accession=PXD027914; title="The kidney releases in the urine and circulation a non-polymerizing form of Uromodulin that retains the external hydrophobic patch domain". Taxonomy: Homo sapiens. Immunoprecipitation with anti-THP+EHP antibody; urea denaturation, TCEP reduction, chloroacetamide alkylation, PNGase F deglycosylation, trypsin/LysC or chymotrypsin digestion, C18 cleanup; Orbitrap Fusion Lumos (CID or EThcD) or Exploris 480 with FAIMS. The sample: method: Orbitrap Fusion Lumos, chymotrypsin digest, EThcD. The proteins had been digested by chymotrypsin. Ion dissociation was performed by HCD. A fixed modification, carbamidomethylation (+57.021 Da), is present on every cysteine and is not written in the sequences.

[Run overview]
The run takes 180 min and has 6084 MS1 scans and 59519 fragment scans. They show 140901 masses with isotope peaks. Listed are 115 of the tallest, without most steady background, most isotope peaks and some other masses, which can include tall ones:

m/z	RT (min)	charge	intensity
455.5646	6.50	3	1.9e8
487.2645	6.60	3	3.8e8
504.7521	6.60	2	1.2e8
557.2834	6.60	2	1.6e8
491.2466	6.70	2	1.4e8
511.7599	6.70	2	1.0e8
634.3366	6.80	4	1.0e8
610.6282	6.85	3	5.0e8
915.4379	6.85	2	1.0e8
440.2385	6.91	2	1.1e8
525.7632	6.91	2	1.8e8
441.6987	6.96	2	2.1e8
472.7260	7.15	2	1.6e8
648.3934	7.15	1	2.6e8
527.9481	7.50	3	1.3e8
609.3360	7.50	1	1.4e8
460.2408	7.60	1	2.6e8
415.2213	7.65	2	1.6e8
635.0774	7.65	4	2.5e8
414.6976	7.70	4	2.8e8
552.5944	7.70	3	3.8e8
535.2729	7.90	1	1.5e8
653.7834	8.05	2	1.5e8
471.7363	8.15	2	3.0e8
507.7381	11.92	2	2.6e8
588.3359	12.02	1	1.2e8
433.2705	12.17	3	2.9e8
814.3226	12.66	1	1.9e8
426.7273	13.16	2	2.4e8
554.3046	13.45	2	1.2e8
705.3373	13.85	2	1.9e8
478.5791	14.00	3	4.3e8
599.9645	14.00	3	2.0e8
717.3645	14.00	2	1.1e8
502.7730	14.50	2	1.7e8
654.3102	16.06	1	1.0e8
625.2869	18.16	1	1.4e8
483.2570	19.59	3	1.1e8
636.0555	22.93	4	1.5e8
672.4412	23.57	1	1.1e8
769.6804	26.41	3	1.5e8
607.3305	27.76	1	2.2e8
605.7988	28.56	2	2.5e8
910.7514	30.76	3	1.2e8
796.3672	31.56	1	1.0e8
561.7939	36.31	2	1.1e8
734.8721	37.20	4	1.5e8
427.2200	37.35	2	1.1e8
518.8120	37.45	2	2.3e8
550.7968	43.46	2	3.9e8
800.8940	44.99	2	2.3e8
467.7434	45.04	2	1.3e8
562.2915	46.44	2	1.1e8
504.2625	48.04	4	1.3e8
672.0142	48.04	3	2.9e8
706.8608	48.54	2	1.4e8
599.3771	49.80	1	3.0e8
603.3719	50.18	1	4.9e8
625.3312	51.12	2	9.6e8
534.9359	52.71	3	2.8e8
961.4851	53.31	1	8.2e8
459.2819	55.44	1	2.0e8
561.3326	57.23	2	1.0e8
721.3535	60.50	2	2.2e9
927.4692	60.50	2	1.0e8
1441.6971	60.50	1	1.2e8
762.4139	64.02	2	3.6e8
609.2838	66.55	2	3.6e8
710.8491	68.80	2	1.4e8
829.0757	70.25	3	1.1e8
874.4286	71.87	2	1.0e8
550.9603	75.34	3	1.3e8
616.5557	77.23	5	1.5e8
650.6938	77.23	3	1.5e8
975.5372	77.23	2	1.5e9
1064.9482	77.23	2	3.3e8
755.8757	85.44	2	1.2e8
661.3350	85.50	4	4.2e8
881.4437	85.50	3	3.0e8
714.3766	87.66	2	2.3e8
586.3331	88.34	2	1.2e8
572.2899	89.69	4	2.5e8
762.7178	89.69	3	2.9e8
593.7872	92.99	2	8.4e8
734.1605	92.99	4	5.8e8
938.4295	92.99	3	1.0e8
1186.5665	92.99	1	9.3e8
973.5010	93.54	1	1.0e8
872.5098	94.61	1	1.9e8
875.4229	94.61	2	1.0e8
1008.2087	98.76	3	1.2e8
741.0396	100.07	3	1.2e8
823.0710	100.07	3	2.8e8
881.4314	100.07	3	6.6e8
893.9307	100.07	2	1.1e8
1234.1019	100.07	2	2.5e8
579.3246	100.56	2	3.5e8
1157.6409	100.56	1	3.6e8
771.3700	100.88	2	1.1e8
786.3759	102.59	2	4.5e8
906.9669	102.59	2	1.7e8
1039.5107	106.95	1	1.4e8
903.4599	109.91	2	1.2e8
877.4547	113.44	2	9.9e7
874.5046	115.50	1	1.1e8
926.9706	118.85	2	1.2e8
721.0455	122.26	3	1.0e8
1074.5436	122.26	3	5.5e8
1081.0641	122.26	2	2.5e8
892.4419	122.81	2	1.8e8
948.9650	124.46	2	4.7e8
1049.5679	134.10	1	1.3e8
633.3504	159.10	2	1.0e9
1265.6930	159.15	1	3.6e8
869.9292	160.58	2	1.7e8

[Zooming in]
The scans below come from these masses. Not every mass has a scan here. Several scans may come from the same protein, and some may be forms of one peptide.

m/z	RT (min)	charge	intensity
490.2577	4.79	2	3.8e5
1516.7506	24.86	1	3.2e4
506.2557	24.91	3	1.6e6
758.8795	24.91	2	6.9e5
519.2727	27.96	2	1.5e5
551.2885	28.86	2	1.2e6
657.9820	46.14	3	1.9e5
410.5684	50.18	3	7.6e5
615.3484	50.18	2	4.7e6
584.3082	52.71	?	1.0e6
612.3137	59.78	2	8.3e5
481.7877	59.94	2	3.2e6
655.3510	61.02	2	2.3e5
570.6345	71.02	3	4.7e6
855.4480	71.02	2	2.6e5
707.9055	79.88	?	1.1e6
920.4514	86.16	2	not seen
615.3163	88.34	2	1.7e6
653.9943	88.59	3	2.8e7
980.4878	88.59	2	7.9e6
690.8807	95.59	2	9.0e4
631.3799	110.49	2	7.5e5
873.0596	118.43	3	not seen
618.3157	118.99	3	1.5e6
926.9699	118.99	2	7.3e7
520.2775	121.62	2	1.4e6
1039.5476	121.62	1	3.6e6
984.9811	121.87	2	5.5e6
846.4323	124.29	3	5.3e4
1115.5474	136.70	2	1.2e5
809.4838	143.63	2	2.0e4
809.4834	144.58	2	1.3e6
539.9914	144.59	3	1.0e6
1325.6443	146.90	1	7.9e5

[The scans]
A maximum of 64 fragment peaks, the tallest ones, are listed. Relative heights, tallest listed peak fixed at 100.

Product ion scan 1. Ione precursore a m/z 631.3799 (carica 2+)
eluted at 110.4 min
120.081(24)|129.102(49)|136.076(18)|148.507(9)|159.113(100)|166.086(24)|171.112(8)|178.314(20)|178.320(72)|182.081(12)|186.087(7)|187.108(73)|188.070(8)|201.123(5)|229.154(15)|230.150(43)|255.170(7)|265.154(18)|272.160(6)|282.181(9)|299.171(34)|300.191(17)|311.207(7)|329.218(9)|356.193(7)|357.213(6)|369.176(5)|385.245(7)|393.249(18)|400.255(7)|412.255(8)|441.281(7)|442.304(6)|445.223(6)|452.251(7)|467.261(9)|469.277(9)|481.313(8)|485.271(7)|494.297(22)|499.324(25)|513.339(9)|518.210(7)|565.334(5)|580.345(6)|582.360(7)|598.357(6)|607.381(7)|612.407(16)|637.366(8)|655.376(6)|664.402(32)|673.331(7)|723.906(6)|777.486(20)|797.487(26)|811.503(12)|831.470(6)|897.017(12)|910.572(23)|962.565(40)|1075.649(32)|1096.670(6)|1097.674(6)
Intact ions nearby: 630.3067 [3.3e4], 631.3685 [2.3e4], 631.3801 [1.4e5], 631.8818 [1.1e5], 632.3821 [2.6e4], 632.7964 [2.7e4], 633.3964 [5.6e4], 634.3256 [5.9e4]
Proposed sequence: SVLGQLGITKVF
P(correct): 99%
Protein: Alpha-1-antitrypsin (SERPINA1, P01009)
What each peak is:
120.081  Imm-F
159.113  a2
166.086  y1
171.112  internal LG
186.087  internal GQ
187.108  b2
230.150  internal TK
265.154  y2
272.160  internal GIT
282.181  b3-H2O
299.171  internal LGQ
300.191  b3
329.218  a4
356.193  internal GQLG
357.213  b4
385.245  internal LGIT
393.249  y3
400.255  internal GITK
412.255  internal LGQL
442.304  internal ITKV
467.261  b5-H2O
485.271  b5
494.297  y4
580.345  b6-H2O
598.357  b6
607.381  y5
637.366  b7-H2O
655.376  b7
664.402  y6
777.486  y7
962.565  y9
1075.649  y10
1096.670  b11
1097.674  b11 isotope

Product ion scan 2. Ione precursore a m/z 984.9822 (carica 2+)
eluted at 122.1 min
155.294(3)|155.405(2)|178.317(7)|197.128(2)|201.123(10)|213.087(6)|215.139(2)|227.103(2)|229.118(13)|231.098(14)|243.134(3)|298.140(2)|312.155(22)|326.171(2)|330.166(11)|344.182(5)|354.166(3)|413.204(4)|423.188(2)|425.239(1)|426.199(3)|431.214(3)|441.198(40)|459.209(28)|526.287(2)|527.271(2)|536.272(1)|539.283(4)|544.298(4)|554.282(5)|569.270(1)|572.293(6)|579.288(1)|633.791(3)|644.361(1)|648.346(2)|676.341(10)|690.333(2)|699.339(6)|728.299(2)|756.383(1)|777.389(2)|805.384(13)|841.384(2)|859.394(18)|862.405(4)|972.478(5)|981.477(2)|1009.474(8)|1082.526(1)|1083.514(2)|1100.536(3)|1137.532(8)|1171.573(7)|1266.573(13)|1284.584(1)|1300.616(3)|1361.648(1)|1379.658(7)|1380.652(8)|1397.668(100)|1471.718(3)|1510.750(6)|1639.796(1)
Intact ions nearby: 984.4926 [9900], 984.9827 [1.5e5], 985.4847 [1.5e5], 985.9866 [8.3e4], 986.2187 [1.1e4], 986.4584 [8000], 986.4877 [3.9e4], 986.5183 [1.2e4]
Proposed sequence: N(+0.98)LTEIPEAQIHEGFQEL
P(correct): 98%
Protein: Alpha-1-antitrypsin (SERPINA1, P01009)
What each peak is:
197.128  internal LT-H2O
201.123  a2
213.087  internal TE-H2O
215.139  internal LT
227.103  internal PE
229.118  b2
231.098  internal TE
243.134  y2-H2O
298.140  internal PEA
312.155  b3-H2O
326.171  internal LTE-H2O
330.166  b3
344.182  internal LTE
426.199  internal PEAQ
431.214  a4
441.198  b4-H2O
459.209  b4
536.272  y4
539.283  internal PEAQI
544.298  a5
554.282  b5-H2O
572.293  b5
676.341  internal PEAQIH
690.333  y12-H2O²⁺
699.339  y12²⁺
841.384  y7-H2O
859.394  y7
862.405  y15-NH3²⁺
972.478  y8
1082.526  y9-H2O
1083.514  y9-NH3
1100.536  y9
1171.573  y10
1300.616  y11
1379.658  y12-H2O
1380.652  y12-NH3
1397.668  y12
1510.750  y13
1639.796  y14

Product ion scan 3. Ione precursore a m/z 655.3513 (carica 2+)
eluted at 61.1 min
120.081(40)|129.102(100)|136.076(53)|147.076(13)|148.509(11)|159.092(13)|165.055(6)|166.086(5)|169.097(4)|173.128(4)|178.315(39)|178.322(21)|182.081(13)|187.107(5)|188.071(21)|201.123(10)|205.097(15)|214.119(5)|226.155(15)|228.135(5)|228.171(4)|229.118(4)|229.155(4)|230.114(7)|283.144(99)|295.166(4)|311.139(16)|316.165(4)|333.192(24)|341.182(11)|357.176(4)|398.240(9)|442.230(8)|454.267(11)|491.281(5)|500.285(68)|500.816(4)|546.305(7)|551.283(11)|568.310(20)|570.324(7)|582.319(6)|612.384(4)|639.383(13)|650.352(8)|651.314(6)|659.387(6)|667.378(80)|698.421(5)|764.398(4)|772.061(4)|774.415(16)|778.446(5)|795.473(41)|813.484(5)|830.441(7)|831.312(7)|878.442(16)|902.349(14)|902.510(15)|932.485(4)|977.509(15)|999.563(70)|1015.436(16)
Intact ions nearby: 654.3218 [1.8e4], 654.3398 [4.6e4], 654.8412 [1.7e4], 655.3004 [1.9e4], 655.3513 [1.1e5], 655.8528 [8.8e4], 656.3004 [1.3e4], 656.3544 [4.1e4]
Proposed sequence: FYPKDINVKW
P(correct): 99%
What each peak is:
120.081  Imm-F
136.076  Imm-Y
159.092  Imm-W
201.123  internal DI-CO
205.097  y1
214.119  internal NV
226.155  internal PK
228.135  internal IN
228.171  internal VK
229.118  internal DI
283.144  a2
311.139  b2
316.165  y2-NH3
333.192  y2
341.182  internal PKD
442.230  internal DINV
454.267  internal PKDI
491.281  y8-H2O²⁺
500.285  y8²⁺
546.305  y4
568.310  internal PKDIN
651.314  b5
659.387  y5
667.378  internal PKDINV
764.398  b6
774.415  y6
878.442  b7
902.510  y7
977.509  b8
999.563  y8

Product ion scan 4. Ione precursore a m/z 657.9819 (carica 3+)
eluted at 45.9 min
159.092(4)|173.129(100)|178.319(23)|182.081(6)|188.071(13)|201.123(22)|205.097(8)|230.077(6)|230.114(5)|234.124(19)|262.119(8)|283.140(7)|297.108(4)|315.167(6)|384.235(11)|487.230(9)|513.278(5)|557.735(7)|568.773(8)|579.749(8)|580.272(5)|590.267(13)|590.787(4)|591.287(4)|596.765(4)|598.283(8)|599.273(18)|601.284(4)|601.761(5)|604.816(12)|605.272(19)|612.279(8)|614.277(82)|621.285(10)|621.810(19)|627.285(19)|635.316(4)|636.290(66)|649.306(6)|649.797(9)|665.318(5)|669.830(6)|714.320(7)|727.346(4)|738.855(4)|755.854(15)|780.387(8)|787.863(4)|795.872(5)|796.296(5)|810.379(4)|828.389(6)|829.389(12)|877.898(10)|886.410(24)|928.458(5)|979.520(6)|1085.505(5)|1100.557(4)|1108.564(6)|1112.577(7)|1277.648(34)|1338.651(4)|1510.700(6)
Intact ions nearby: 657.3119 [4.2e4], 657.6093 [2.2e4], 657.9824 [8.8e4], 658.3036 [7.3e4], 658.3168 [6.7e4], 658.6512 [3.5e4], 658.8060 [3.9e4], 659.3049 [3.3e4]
Proposed sequence: TVNFGDTEEAKKQINDY
P(correct): 99%
Protein: Alpha-1-antitrypsin (SERPINA1, P01009)
What each peak is:
173.129  a2
182.081  y1
201.123  b2
297.108  y2
315.167  b3
669.830  y11²⁺
727.346  y12²⁺
755.854  y13²⁺
780.387  y6
829.389  y14²⁺
877.898  y15-NH3²⁺
886.410  y15²⁺
979.520  y8
1108.564  y9
1338.651  y11
1510.700  y13

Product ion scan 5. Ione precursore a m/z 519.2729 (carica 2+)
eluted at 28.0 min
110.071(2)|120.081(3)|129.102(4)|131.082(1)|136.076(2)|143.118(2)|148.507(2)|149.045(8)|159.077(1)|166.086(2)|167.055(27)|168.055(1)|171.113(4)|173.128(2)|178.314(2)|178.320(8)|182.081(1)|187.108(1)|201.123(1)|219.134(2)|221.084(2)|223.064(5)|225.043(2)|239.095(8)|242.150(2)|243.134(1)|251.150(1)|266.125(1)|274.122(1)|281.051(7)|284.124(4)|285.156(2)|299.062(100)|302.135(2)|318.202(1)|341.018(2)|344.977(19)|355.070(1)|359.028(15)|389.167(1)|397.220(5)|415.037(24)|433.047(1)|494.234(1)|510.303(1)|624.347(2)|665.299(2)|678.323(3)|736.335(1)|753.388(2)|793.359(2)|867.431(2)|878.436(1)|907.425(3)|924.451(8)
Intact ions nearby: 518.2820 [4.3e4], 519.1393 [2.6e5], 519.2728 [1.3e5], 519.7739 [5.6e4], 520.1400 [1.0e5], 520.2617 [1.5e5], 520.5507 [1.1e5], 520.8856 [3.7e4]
Proposed sequence: LGNENLHQL
P(correct): 90%
Protein: Ficolin-3 (FCN3, O75636)
What each peak is:
110.071  Imm-H
143.118  a2
171.113  b2
242.150  y2-H2O
243.134  y2-NH3
285.156  b3
397.220  y3
510.303  y4
624.347  y5
753.388  y6
867.431  y7
907.425  y8-NH3
924.451  y8

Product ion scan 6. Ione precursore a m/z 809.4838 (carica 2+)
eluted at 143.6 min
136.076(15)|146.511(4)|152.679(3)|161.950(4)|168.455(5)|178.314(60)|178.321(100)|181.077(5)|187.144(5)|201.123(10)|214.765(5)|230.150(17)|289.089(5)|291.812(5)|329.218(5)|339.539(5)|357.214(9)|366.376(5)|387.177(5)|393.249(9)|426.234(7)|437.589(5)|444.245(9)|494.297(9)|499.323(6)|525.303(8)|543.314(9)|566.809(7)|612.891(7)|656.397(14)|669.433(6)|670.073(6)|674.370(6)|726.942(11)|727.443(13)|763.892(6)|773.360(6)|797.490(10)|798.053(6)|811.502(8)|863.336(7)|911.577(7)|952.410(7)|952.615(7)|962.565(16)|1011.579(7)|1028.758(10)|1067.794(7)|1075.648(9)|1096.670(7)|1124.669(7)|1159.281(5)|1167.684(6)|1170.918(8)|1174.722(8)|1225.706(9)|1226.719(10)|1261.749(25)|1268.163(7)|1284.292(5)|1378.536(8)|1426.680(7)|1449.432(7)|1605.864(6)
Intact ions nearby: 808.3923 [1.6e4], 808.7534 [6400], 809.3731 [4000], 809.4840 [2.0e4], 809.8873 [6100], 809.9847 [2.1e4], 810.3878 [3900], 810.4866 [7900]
Compared with scan 1, the neutral mass is about 356.21 Da heavier. Shared peaks include that scan's y3, y4, y9 and y10. Shifted by that mass: scan 1's b2 to 543.314 (b5 here), b3 to 656.397 (b6 here), b7 to 1011.579 (b10 here).
Proposed sequence: DLKSVLGQLGITKVF
P(correct): 99%
Protein: Alpha-1-antitrypsin (SERPINA1, P01009)
What each peak is:
201.123  a2
329.218  a3
357.214  b3
393.249  y3
426.234  b4-H2O
444.245  b4
494.297  y4
525.303  b5-H2O
543.314  b5
656.397  b6
726.942  b14²⁺
727.443  b14²⁺ isotope
962.565  y9
1011.579  b10
1075.648  y10
1096.670  a11
1124.669  b11
1174.722  y11
1225.706  b12
1226.719  b12 isotope
1261.749  y12

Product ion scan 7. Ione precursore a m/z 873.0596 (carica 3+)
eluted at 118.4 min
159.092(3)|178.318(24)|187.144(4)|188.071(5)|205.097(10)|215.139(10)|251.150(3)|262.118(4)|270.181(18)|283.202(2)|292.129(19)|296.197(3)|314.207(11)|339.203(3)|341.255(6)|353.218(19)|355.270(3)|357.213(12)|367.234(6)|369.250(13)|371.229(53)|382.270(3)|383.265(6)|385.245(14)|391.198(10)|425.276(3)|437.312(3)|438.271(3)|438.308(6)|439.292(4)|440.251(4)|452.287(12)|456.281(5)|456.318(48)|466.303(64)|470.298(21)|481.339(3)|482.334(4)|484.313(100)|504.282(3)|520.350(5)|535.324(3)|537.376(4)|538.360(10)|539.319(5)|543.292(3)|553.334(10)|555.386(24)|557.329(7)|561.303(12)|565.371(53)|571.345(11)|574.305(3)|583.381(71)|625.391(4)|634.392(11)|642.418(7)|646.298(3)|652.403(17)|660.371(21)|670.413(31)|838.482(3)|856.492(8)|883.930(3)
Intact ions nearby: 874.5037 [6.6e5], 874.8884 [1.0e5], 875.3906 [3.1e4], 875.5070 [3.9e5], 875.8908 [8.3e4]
Proposed sequence: HLCLPEGRALPVFCDMDTEGGGW
P(correct): 60%
Protein: Ficolin-3 (FCN3, O75636), if the peptide is right
What each peak is:
159.092  Imm-W
205.097  y1
251.150  b2
262.118  y2
574.305  b10²⁺

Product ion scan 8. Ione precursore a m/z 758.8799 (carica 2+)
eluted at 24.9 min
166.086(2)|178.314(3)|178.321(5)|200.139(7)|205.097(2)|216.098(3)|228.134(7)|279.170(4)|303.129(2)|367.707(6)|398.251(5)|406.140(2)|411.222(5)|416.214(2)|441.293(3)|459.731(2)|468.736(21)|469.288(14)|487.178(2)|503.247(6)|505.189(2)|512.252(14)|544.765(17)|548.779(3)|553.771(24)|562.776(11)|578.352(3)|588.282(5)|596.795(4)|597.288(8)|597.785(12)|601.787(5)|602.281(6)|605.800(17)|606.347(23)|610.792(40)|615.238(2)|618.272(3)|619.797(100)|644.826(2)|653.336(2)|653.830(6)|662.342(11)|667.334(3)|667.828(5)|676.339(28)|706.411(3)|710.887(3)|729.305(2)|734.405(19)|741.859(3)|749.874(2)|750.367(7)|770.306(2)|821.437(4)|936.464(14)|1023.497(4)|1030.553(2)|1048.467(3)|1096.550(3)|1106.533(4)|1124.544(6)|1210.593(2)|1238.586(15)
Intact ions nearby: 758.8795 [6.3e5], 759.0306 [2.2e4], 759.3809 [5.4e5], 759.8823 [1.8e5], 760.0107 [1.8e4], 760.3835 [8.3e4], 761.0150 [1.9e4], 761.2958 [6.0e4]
Proposed sequence: RQLAHQSN(+0.98)STNIF
P(correct): 99%
Protein: Alpha-1-antitrypsin (SERPINA1, P01009)
What each peak is:
166.086  y1
200.139  internal NI-CO
216.098  internal QS
228.134  internal NI
279.170  y2
303.129  internal STN
367.707  b6²⁺
398.251  b3
411.222  b7²⁺
416.214  internal STNI
441.293  a4
459.731  b8-H2O²⁺
468.736  b8²⁺
469.288  b4
503.247  b9-H2O²⁺
512.252  b9²⁺
553.771  b10-H2O²⁺
562.776  b10²⁺
578.352  a5
606.347  b5
610.792  b11-H2O²⁺
619.797  b11²⁺
667.334  b12-H2O²⁺
667.828  b12-NH3²⁺
676.339  b12²⁺
706.411  a6
734.405  b6
749.874  parent-H2O²⁺
750.367  parent-NH3²⁺
821.437  b7
936.464  b8
1023.497  b9
1048.467  y9
1096.550  a10
1106.533  b10-H2O
1124.544  b10
1210.593  a11
1238.586  b11

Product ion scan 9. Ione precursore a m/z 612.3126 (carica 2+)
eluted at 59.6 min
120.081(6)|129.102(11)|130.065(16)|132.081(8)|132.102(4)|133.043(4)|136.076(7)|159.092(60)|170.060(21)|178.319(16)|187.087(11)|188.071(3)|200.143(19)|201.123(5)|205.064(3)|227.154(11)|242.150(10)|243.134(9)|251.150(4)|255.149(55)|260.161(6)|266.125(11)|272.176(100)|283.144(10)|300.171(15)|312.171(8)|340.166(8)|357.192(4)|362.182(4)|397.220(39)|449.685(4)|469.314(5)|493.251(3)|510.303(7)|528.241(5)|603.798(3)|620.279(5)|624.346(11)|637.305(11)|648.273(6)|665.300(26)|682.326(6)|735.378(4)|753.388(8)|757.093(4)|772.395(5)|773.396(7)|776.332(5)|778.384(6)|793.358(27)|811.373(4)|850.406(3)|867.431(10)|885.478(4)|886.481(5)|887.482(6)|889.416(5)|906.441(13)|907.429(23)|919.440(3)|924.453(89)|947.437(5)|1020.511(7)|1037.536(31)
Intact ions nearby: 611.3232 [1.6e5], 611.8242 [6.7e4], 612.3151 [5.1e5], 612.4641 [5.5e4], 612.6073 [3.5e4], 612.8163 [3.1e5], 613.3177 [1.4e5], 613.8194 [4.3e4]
Relative to scan 5, the neutral mass is about 186.08 Da heavier. The peaks in common include that scan's y3, y4, y5, y6, y7 and y8. Moved by the same mass: scan 5's b2 to 357.192 (b3 here).
Proposed sequence: WLGNENLHQL
P(correct): 99%
Protein: Ficolin-3 (FCN3, O75636)
What each peak is:
132.102  y1
159.092  Imm-W
242.150  y2-H2O
243.134  y2-NH3
251.150  internal LH
260.161  y2
266.125  internal HQ
272.176  a2
300.171  b2
357.192  b3
397.220  y3
493.251  internal NLHQ
510.303  y4
603.798  parent-NH3²⁺
624.346  y5
735.378  y6-H2O
753.388  y6
850.406  y7-NH3
867.431  y7
906.441  y8-H2O
907.429  y8-NH3
924.453  y8
947.437  b8-NH3
1020.511  y9-NH3
1037.536  y9

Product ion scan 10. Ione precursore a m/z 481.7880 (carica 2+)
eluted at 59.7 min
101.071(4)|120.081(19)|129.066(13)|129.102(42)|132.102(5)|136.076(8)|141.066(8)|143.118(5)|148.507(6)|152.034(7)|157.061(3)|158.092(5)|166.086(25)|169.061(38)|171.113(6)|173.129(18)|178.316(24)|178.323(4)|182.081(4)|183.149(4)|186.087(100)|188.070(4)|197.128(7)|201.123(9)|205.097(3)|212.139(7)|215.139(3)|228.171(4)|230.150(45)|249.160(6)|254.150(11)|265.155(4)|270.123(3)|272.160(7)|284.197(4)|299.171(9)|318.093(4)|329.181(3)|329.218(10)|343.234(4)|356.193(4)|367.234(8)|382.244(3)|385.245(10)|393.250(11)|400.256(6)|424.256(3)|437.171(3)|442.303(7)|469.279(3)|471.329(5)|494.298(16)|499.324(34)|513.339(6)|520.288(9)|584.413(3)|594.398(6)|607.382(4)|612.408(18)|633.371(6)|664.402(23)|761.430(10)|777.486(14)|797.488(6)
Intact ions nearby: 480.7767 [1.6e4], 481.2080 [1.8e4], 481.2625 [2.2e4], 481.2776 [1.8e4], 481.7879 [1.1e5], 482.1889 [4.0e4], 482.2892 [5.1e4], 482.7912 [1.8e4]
Against scan 1, the neutral mass is about 299.18 Da lighter. Recurring here: that scan's y1, y2, y3, y4, y5, y6 and y7. Shifted by that mass: scan 1's b5 to 186.087 (b2 here), b6 to 299.171 (b3 here), b7 to 356.193 (b4 here), b11 to 797.488 (b8 here).
Proposed sequence: GQLGITKVF
P(correct): 99%
Protein: Alpha-1-antitrypsin (SERPINA1, P01009)
What each peak is:
101.071  Imm-Q
120.081  Imm-F
158.092  a2
166.086  y1
169.061  b2-NH3
186.087  b2
254.150  internal GIT-H2O
265.155  y2
272.160  internal GIT
284.197  internal LGI
299.171  b3
329.218  internal TKV
343.234  internal ITK
356.193  b4
385.245  internal LGIT
393.250  y3
400.256  internal GITK
442.303  internal ITKV
469.279  b5
494.298  y4
607.382  y5
664.402  y6
777.486  y7
797.488  b8

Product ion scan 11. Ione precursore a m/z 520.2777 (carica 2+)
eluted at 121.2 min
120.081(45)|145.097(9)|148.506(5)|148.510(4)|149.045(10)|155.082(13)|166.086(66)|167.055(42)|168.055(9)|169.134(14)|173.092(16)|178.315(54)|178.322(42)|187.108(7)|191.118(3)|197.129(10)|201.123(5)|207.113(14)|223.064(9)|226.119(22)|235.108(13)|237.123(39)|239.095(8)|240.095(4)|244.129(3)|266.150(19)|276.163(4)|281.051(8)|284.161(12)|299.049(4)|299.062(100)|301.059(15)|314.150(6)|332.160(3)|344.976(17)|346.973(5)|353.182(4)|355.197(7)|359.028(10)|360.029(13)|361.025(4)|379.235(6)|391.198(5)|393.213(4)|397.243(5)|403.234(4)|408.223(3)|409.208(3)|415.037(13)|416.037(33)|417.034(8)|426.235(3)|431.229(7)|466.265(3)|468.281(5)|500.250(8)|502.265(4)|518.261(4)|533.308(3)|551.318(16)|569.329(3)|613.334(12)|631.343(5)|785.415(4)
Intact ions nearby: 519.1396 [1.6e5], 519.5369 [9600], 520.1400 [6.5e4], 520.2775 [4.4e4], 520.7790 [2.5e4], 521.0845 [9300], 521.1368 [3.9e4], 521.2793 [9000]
Proposed sequence: FSPVSIATAF
P(correct): 99%
Protein: Alpha-1-antitrypsin (SERPINA1, P01009)
What each peak is:
120.081  Imm-F
166.086  y1
207.113  a2
226.119  internal ATA-H2O
235.108  b2
237.123  y2
244.129  internal ATA
266.150  internal SPV-H2O
284.161  internal SPV
314.150  b3-H2O
332.160  b3
391.198  y4-H2O
397.243  internal PVSI
403.234  a4
409.208  y4
431.229  b4
468.281  internal PVSIA
500.250  b5-H2O
518.261  b5
569.329  internal PVSIAT
613.334  b6-H2O
631.343  b6
785.415  b8-H2O

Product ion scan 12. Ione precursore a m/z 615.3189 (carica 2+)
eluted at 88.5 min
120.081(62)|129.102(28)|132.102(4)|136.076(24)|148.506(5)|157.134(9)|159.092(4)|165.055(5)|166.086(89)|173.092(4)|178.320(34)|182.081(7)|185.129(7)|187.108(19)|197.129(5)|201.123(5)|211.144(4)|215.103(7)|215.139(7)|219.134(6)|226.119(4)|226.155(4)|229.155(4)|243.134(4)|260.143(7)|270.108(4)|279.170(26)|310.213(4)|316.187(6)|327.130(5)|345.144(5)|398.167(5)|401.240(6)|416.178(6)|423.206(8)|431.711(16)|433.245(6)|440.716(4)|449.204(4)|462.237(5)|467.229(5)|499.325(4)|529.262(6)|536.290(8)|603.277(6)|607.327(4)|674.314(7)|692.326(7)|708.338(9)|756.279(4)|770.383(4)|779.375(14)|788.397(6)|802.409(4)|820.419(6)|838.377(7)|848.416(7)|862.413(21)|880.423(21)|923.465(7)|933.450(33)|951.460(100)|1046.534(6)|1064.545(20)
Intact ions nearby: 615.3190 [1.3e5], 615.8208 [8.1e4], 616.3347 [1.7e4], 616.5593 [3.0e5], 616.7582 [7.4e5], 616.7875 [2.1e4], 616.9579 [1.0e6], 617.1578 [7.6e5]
Proposed sequence: MKYLGN(+0.98)ATAIF
P(correct): 98%
Protein: Alpha-1-antitrypsin (SERPINA1, P01009)
What each peak is:
120.081  Imm-F
136.076  Imm-Y
157.134  internal AI-CO
166.086  y1
173.092  internal AT
185.129  internal AI
260.143  b2
279.170  y2
423.206  b3
431.711  b8-H2O²⁺
433.245  y4-H2O
440.716  b8²⁺
449.204  internal YLGN(+0.98)
467.229  b9-H2O²⁺
536.290  b4
708.338  b6
779.375  b7
862.413  b8-H2O
880.423  b8
923.465  a9
933.450  b9-H2O
951.460  b9
1046.534  b10-H2O
1064.545  b10

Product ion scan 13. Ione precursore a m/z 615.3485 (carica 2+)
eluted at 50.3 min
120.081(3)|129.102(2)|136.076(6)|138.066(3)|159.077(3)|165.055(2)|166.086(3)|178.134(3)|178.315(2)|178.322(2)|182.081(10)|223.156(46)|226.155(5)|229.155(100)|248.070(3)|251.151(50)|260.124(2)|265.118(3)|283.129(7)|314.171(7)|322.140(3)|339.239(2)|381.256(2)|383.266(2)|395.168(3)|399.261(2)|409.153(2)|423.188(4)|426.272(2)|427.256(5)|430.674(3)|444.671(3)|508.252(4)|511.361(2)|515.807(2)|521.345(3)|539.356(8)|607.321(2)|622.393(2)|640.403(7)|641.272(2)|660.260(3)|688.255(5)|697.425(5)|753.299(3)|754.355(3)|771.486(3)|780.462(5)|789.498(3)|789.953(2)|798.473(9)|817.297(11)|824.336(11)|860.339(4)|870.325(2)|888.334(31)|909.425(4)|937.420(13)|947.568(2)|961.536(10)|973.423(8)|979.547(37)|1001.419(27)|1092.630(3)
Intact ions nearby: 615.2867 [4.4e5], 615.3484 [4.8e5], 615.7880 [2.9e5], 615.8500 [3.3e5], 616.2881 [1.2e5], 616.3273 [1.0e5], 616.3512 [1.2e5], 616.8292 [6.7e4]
Proposed sequence: HLPKLSITGTY
P(correct): 99%
Protein: Alpha-1-antitrypsin (SERPINA1, P01009)
What each peak is:
136.076  Imm-Y
182.081  y1
223.156  a2
251.151  b2
260.124  internal TGT
265.118  y2-H2O
283.129  y2
322.140  y3-H2O
339.239  internal LPK
423.188  y4-H2O
426.272  internal PKLS
515.807  b10-H2O²⁺
539.356  internal PKLSI
640.403  internal PKLSIT
771.486  b7-H2O
789.498  b7
947.568  b9
961.536  y9-H2O
979.547  y9
1092.630  y10

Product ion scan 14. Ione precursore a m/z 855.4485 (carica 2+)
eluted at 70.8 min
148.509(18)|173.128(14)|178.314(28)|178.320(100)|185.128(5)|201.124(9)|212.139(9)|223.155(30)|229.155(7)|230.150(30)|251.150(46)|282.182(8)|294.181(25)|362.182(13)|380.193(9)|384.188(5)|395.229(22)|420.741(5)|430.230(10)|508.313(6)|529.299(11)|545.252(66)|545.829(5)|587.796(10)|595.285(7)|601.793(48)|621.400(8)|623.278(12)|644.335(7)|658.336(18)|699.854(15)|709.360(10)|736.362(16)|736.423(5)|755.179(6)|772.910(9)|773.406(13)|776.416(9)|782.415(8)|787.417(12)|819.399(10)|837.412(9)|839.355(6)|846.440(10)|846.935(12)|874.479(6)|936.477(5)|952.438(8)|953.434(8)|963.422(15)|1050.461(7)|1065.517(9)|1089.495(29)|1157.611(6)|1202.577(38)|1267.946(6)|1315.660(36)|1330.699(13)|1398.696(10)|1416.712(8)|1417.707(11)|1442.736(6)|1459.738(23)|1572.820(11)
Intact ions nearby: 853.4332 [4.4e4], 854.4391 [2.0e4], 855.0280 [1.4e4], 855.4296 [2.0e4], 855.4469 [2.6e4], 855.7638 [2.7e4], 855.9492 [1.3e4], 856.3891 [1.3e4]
Proposed sequence: HLENELTHDIITKF
P(correct): 99%
Protein: Alpha-1-antitrypsin (SERPINA1, P01009)
What each peak is:
212.139  internal TK-H2O
223.155  a2
230.150  internal TK
251.150  b2
294.181  y2
362.182  b3-H2O
380.193  b3
395.229  y3
508.313  y4
545.252  b9²⁺
595.285  a5
601.793  b10²⁺
621.400  y5
623.278  b5
658.336  b11²⁺
699.854  b12-H2O²⁺
736.362  b6
736.423  y6
772.910  b13²⁺
773.406  b13²⁺ isotope
819.399  b7-H2O
837.412  b7
846.440  parent-H2O²⁺
846.935  parent-NH3²⁺
1089.495  b9
1202.577  b10
1315.660  b11
1330.699  y11
1398.696  b12-H2O
1416.712  b12
1417.707  b12 isotope
1459.738  y12
1572.820  y13

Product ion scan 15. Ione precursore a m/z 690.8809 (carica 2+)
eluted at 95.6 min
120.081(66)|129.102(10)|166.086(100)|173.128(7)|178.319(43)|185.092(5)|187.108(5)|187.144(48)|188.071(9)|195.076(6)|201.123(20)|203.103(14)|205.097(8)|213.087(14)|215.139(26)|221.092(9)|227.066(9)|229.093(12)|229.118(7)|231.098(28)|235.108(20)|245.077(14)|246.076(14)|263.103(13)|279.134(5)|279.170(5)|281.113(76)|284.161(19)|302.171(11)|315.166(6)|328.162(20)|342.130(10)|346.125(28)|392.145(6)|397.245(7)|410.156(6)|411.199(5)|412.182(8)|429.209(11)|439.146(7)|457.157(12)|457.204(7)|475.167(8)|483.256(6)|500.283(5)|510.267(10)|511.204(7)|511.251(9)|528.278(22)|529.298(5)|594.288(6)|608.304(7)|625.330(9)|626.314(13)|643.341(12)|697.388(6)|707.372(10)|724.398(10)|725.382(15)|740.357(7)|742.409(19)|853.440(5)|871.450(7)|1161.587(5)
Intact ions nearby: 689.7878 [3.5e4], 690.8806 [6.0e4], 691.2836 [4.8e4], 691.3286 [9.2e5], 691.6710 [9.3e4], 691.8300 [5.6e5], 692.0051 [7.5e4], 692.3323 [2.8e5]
Proposed sequence: unidentified

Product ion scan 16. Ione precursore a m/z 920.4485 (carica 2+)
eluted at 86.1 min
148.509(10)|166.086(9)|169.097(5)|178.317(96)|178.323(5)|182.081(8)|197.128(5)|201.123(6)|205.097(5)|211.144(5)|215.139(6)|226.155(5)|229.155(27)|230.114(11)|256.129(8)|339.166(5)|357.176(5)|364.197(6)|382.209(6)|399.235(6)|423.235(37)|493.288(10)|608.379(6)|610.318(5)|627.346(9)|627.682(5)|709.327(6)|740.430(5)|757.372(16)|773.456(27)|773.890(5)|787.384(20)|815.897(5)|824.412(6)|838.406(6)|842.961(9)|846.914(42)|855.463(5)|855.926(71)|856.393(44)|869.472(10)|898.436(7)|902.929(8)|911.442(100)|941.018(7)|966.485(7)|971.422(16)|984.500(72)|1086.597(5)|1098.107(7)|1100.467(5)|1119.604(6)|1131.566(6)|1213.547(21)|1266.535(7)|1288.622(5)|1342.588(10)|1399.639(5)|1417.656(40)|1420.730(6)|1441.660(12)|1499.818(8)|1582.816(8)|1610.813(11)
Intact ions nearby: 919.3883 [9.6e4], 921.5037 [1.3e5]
Proposed sequence: ELRVELEDFNGN(+0.98)RTF
P(correct): 99%
Protein: Ficolin-3 (FCN3, O75636)
What each peak is:
166.086  y1
215.139  a2
382.209  b3-NH3
399.235  b3
423.235  y3
610.318  b5-NH3
627.346  b5
709.327  y6
740.430  b6
787.384  b13²⁺
846.914  y14-H2O²⁺
855.926  y14²⁺
856.393  y7
869.472  b7
911.442  parent-H2O²⁺
966.485  b8-H2O
971.422  y8
984.500  b8
1100.467  y9
1131.566  b9
1213.547  y10
1342.588  y11
1399.639  b12-H2O
1417.656  b12
1441.660  y12

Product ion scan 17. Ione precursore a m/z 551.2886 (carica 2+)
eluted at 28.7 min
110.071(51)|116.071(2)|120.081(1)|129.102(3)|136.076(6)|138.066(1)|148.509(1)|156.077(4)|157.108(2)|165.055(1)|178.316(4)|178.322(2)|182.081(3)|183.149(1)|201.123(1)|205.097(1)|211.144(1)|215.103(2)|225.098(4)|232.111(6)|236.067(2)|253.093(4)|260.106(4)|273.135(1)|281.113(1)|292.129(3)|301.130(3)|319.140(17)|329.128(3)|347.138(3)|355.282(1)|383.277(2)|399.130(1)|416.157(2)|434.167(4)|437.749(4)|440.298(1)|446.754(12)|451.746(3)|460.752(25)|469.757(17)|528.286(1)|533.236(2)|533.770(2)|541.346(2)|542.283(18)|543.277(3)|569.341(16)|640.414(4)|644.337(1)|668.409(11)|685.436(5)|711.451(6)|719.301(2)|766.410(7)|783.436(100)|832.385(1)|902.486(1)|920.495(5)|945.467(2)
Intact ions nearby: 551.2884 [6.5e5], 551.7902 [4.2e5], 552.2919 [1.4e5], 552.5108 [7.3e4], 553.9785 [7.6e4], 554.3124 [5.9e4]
Proposed sequence: RLLGEVDHY
P(correct): 99%
Protein: Ficolin-3 (FCN3, O75636)
What each peak is:
110.071  Imm-H
136.076  Imm-Y
182.081  y1
215.103  internal VD
225.098  internal DH-CO
253.093  internal DH
301.130  y2-H2O
319.140  y2
355.282  a3
383.277  b3
416.157  y3-H2O
434.167  y3
440.298  b4
451.746  b8-H2O²⁺
460.752  b8²⁺
533.236  y4
541.346  a5
542.283  parent-H2O²⁺
569.341  b5
640.414  a6
668.409  b6
719.301  y6
766.410  b7-NH3
783.436  b7
832.385  y7
902.486  b8-H2O
920.495  b8
945.467  y8

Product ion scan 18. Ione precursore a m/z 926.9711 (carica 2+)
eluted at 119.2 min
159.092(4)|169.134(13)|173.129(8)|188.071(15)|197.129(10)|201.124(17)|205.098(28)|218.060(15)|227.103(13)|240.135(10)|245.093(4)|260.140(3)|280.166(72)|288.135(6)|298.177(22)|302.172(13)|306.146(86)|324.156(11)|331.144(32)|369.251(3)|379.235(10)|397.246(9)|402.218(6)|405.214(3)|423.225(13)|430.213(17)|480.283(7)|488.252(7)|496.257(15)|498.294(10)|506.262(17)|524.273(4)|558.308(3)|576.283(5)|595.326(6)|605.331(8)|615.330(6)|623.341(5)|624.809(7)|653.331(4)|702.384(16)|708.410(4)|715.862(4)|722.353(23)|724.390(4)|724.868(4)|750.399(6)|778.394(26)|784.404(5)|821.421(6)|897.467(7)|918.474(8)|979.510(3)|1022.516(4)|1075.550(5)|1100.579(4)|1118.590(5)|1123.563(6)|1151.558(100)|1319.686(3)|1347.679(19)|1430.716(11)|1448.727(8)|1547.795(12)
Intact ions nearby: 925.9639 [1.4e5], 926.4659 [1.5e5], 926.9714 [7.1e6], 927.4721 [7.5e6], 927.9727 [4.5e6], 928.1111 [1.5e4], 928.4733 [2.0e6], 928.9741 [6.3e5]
Proposed sequence: GCLVKGYFPEPVTVTW
P(correct): 98%
What each peak is:
159.092  Imm-W
169.134  internal PV-CO
173.129  internal VT-CO
197.129  internal PV
201.124  internal VT
205.098  y1
218.060  b2
227.103  internal PE
280.166  internal PVT-H2O
288.135  y2-H2O
298.177  internal PVT
302.172  internal TVT
306.146  y2
324.156  internal PEP
331.144  b3
397.246  internal PVTV
402.218  a4
405.214  y3
423.225  internal PEPV
430.213  b4
488.252  y4-H2O
496.257  internal KGYF
498.294  internal PVTVT
506.262  y4
524.273  internal PEPVT
558.308  b5
576.283  b10²⁺
605.331  y5
615.330  b6
623.341  internal PEPVTV
624.809  b11²⁺
702.384  y6
715.862  b13-H2O²⁺
724.868  b13²⁺
750.399  a7
778.394  b7
1022.516  b9
1075.550  y9
1123.563  a10
1151.558  b10
1319.686  a12
1347.679  b12
1430.716  b13-H2O
1448.727  b13
1547.795  b14

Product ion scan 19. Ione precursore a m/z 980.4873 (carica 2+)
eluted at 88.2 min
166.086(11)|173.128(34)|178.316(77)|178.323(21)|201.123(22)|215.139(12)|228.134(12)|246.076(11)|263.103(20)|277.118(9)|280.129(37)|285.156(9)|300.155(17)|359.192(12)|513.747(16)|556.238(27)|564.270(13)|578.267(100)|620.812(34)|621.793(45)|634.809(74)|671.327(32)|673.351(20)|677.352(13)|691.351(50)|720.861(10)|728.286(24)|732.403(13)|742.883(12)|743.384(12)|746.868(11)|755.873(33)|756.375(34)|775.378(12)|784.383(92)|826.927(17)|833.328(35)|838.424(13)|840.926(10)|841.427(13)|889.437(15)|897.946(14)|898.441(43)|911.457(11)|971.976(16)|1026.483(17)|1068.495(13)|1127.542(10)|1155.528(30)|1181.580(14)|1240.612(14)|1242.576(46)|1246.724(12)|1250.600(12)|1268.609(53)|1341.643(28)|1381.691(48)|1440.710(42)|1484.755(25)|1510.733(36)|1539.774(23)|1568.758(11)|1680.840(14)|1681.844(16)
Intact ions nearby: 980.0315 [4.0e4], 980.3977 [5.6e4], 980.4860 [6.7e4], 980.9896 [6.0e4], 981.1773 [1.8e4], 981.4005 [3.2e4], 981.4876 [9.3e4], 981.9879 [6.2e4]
Proposed sequence: SLGTKADTHDEILEGLNF
P(correct): 99%
Protein: Alpha-1-antitrypsin (SERPINA1, P01009)
What each peak is:
166.086  y1
173.128  a2
201.123  b2
228.134  internal LN
263.103  y2-NH3
280.129  y2
285.156  internal GLN
300.155  internal LEG
359.192  b4
513.747  b10²⁺
578.267  b11²⁺
634.809  b12²⁺
673.351  b7
691.351  b13²⁺
746.868  b14-H2O²⁺
755.873  b14²⁺
756.375  b14²⁺ isotope
775.378  b15-H2O²⁺
784.383  b15²⁺
840.926  b16²⁺
841.427  b16²⁺ isotope
889.437  b17-NH3²⁺
897.946  b17²⁺
911.457  b9
971.976  parent-NH3²⁺
1026.483  b10
1155.528  b11
1240.612  a12
1250.600  b12-H2O
1268.609  b12
1381.691  b13
1510.733  b14
1680.840  b16
1681.844  b16 isotope

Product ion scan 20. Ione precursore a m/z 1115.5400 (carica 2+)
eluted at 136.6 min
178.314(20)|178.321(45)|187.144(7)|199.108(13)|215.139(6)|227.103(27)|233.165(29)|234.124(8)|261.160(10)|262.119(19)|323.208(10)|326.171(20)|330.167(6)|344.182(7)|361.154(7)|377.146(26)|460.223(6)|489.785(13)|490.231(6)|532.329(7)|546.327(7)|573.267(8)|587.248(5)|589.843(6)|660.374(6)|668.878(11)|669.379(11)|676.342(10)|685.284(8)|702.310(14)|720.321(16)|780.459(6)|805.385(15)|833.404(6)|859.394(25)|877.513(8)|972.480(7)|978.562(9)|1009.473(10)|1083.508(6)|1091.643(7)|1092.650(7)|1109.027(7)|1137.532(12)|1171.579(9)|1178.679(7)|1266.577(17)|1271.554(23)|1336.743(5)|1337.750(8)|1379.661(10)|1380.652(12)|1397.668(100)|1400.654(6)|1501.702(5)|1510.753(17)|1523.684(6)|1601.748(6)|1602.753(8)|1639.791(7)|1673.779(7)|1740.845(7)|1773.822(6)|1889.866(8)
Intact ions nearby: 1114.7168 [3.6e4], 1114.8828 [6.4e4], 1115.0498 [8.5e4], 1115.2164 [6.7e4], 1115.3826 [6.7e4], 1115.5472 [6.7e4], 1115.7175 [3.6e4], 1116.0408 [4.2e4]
Relative to scan 2, the neutral mass is about 261.12 Da heavier. Shared peaks include that scan's y7, y8, y10, y12, y13 and y14. Moved by the same mass: that scan's b2 to 490.231 (b4 here), b4 to 720.321 (b6 here), b5 to 833.404 (b7 here).
Proposed sequence: NFN(+0.98)LTEIPEAQIHEGFQEL
P(correct): 95%
Protein: Alpha-1-antitrypsin (SERPINA1, P01009)
What each peak is:
234.124  a2
262.119  b2
326.171  internal LTE-H2O
330.167  internal N(+0.98)LT
344.182  internal LTE
377.146  b3
490.231  b4
573.267  b5-H2O
676.342  internal PEAQIH
702.310  b6-H2O
720.321  b6
833.404  b7
859.394  y7
972.480  y8
1083.508  y9-NH3
1171.579  y10
1379.661  y12-H2O
1380.652  y12-NH3
1397.668  y12
1510.753  y13
1639.791  y14
1740.845  y15

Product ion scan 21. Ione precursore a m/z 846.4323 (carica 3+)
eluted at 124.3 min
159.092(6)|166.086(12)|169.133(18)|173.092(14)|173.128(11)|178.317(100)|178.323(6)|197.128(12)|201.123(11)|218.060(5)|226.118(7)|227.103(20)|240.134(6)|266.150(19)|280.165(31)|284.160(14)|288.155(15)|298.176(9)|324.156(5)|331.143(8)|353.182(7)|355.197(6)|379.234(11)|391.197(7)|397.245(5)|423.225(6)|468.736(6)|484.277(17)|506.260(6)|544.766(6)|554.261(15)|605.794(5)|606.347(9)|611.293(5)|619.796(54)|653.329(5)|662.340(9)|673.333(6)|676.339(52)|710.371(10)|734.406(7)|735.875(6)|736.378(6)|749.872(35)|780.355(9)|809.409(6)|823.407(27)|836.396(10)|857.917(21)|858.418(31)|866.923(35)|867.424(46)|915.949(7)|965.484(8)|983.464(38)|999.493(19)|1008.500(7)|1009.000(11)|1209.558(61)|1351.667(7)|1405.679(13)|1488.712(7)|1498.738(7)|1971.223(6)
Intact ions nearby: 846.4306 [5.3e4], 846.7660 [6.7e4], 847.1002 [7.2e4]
Compared with scan 8, the neutral mass is about 1020.53 Da heavier. The peaks in common include that scan's b5, b6, b8²⁺, b11²⁺, b12²⁺ and y1.
Proposed sequence: RQLAHQSN(+0.98)STNIFFSPVSIATAF
P(correct): 75%
Lower-ranked matches: RQLAHQSNSTN(+0.98)IFFSPVSIATAF 10%
Protein: Alpha-1-antitrypsin (SERPINA1, P01009)
What each peak is for the leading candidate:
166.086  y1
266.150  internal SPV-H2O
284.160  internal SPV
391.197  y4-H2O
397.245  internal PVSI
468.736  b8²⁺
554.261  b10-NH3²⁺
606.347  b5
619.796  b11²⁺
676.339  b12²⁺
734.406  b6
749.872  b13²⁺
823.407  b14²⁺
857.917  b15-H2O²⁺
858.418  b15-H2O²⁺ isotope
866.923  b15²⁺
867.424  b15²⁺ isotope
999.493  b18-H2O²⁺
1008.500  b18²⁺
1009.000  b18²⁺ isotope
1351.667  b12
1498.738  b13

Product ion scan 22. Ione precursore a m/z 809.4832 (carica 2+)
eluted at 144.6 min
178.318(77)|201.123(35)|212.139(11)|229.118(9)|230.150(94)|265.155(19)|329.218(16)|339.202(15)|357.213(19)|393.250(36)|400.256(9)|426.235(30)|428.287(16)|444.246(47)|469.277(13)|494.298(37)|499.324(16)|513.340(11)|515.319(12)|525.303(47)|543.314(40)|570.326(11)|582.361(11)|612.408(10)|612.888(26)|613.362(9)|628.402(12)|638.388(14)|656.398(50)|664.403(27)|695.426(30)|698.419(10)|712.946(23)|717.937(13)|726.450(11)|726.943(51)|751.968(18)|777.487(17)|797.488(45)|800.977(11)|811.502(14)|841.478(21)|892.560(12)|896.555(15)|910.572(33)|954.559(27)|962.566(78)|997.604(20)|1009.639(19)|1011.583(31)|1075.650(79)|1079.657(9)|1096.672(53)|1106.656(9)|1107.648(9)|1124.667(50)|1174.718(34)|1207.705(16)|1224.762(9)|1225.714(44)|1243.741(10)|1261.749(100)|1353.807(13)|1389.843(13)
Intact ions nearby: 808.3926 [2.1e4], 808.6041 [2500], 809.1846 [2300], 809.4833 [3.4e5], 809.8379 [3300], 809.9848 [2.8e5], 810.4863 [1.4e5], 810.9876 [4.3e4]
The same precursor as scan 6. Recurring here: scan 6's b12, b14²⁺, y3, y4, y9, y10, y11 and y12.
Proposed sequence: DLKSVLGQLGITKVF
P(correct): 99%
Protein: Alpha-1-antitrypsin (SERPINA1, P01009)
What each peak is:
201.123  a2
212.139  internal TK-H2O
229.118  b2
230.150  internal TK
265.155  y2
329.218  a3
339.202  b3-H2O
357.213  b3
393.250  y3
400.256  internal GITK
426.235  b4-H2O
428.287  internal LKSV
444.246  b4
494.298  y4
515.319  a5
525.303  b5-H2O
543.314  b5
613.362  b12²⁺
628.402  a6
638.388  b6-H2O
656.398  b6
664.403  y6
695.426  y13²⁺
717.937  b14-H2O²⁺
726.943  b14²⁺
751.968  y14²⁺
777.487  y7
841.478  b8
954.559  b9
962.566  y9
1011.583  b10
1075.650  y10
1096.672  a11
1106.656  b11-H2O
1107.648  b11-NH3
1124.667  b11
1174.718  y11
1207.705  b12-H2O
1225.714  b12
1243.741  y12-H2O
1261.749  y12
1353.807  b13
1389.843  y13

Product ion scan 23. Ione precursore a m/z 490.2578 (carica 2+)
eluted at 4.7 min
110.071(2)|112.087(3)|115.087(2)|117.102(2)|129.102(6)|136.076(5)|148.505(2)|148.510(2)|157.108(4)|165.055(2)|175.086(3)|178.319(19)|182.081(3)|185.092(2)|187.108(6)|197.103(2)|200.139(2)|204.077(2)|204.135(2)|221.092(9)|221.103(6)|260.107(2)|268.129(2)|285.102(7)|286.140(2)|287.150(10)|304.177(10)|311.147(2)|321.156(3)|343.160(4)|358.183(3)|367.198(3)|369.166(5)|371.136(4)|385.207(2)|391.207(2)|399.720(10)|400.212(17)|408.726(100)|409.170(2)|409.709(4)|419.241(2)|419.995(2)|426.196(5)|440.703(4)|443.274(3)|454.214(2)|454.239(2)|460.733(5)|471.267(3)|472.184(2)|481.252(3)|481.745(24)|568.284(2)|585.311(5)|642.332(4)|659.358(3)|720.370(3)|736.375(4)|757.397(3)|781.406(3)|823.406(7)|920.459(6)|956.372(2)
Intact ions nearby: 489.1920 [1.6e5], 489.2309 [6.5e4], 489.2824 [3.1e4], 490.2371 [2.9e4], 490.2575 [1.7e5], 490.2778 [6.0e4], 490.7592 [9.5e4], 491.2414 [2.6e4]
Proposed sequence: RSNLNGRY
P(correct): 99%
Protein: Ficolin-3 (FCN3, O75636)
What each peak is:
112.087  Imm-R-NH3
136.076  Imm-Y
182.081  y1
321.156  y2-NH3
358.183  b3
391.207  b7-NH3²⁺
399.720  b7²⁺
443.274  a4
454.239  b4-NH3
471.267  b4
481.252  parent-H2O²⁺
481.745  parent-NH3²⁺
568.284  b5-NH3
585.311  b5
642.332  b6
736.375  y6
781.406  b7-NH3
823.406  y7

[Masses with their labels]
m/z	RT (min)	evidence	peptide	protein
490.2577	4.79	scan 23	RSNLNGRY	FCN3
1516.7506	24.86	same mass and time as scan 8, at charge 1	RQLAHQSN(+0.98)STNIF	SERPINA1
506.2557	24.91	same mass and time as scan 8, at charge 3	RQLAHQSN(+0.98)STNIF	SERPINA1
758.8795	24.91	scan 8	RQLAHQSN(+0.98)STNIF	SERPINA1
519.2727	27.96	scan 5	LGNENLHQL	FCN3
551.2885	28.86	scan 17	RLLGEVDHY	FCN3
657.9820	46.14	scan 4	TVNFGDTEEAKKQINDY	SERPINA1
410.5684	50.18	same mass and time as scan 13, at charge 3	HLPKLSITGTY	SERPINA1
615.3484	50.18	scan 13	HLPKLSITGTY	SERPINA1
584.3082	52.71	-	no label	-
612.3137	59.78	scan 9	WLGNENLHQL	FCN3
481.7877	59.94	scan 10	GQLGITKVF	SERPINA1
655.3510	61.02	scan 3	FYPKDINVKW	-
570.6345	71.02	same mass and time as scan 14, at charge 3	HLENELTHDIITKF	SERPINA1
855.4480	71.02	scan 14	HLENELTHDIITKF	SERPINA1
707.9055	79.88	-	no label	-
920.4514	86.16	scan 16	ELRVELEDFNGN(+0.98)RTF	FCN3
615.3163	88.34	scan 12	MKYLGN(+0.98)ATAIF	SERPINA1
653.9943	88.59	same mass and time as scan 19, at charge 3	SLGTKADTHDEILEGLNF	SERPINA1
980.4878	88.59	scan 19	SLGTKADTHDEILEGLNF	SERPINA1
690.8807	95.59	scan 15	no label	-
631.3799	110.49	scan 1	SVLGQLGITKVF	SERPINA1
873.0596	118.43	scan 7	HLCLPEGRALPVFCDMDTEGGGW (uncertain)	FCN3, if the peptide is right
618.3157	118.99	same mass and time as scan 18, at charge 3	GCLVKGYFPEPVTVTW	-
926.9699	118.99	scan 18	GCLVKGYFPEPVTVTW	-
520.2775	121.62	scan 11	FSPVSIATAF	SERPINA1
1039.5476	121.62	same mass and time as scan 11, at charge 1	FSPVSIATAF	SERPINA1
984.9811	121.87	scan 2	N(+0.98)LTEIPEAQIHEGFQEL	SERPINA1
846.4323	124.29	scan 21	RQLAHQSN(+0.98)STNIFFSPVSIATAF (site uncertain)	SERPINA1
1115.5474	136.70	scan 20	NFN(+0.98)LTEIPEAQIHEGFQEL	SERPINA1
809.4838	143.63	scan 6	DLKSVLGQLGITKVF	SERPINA1
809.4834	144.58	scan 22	DLKSVLGQLGITKVF	SERPINA1
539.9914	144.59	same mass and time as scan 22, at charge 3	DLKSVLGQLGITKVF	SERPINA1
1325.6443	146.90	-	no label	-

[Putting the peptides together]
- Scans 1, 2, 4, 6, 8, 10, 11, 12, 13, 14, 19, 20, 21 and 22: 13 peptides of Alpha-1-antitrypsin (SERPINA1, P01009). These scans cover residues 63-85, 89-123, 168-184, 266-276, 286-299 and 311-336 of its 418 residues.
- Scans 5, 9, 16, 17 and 23: 5 peptides of Ficolin-3 (FCN3, O75636). These scans cover residues 162-171, 178-192, 199-207 and 260-267 of its 299 residues. Scan 7 may belong here too.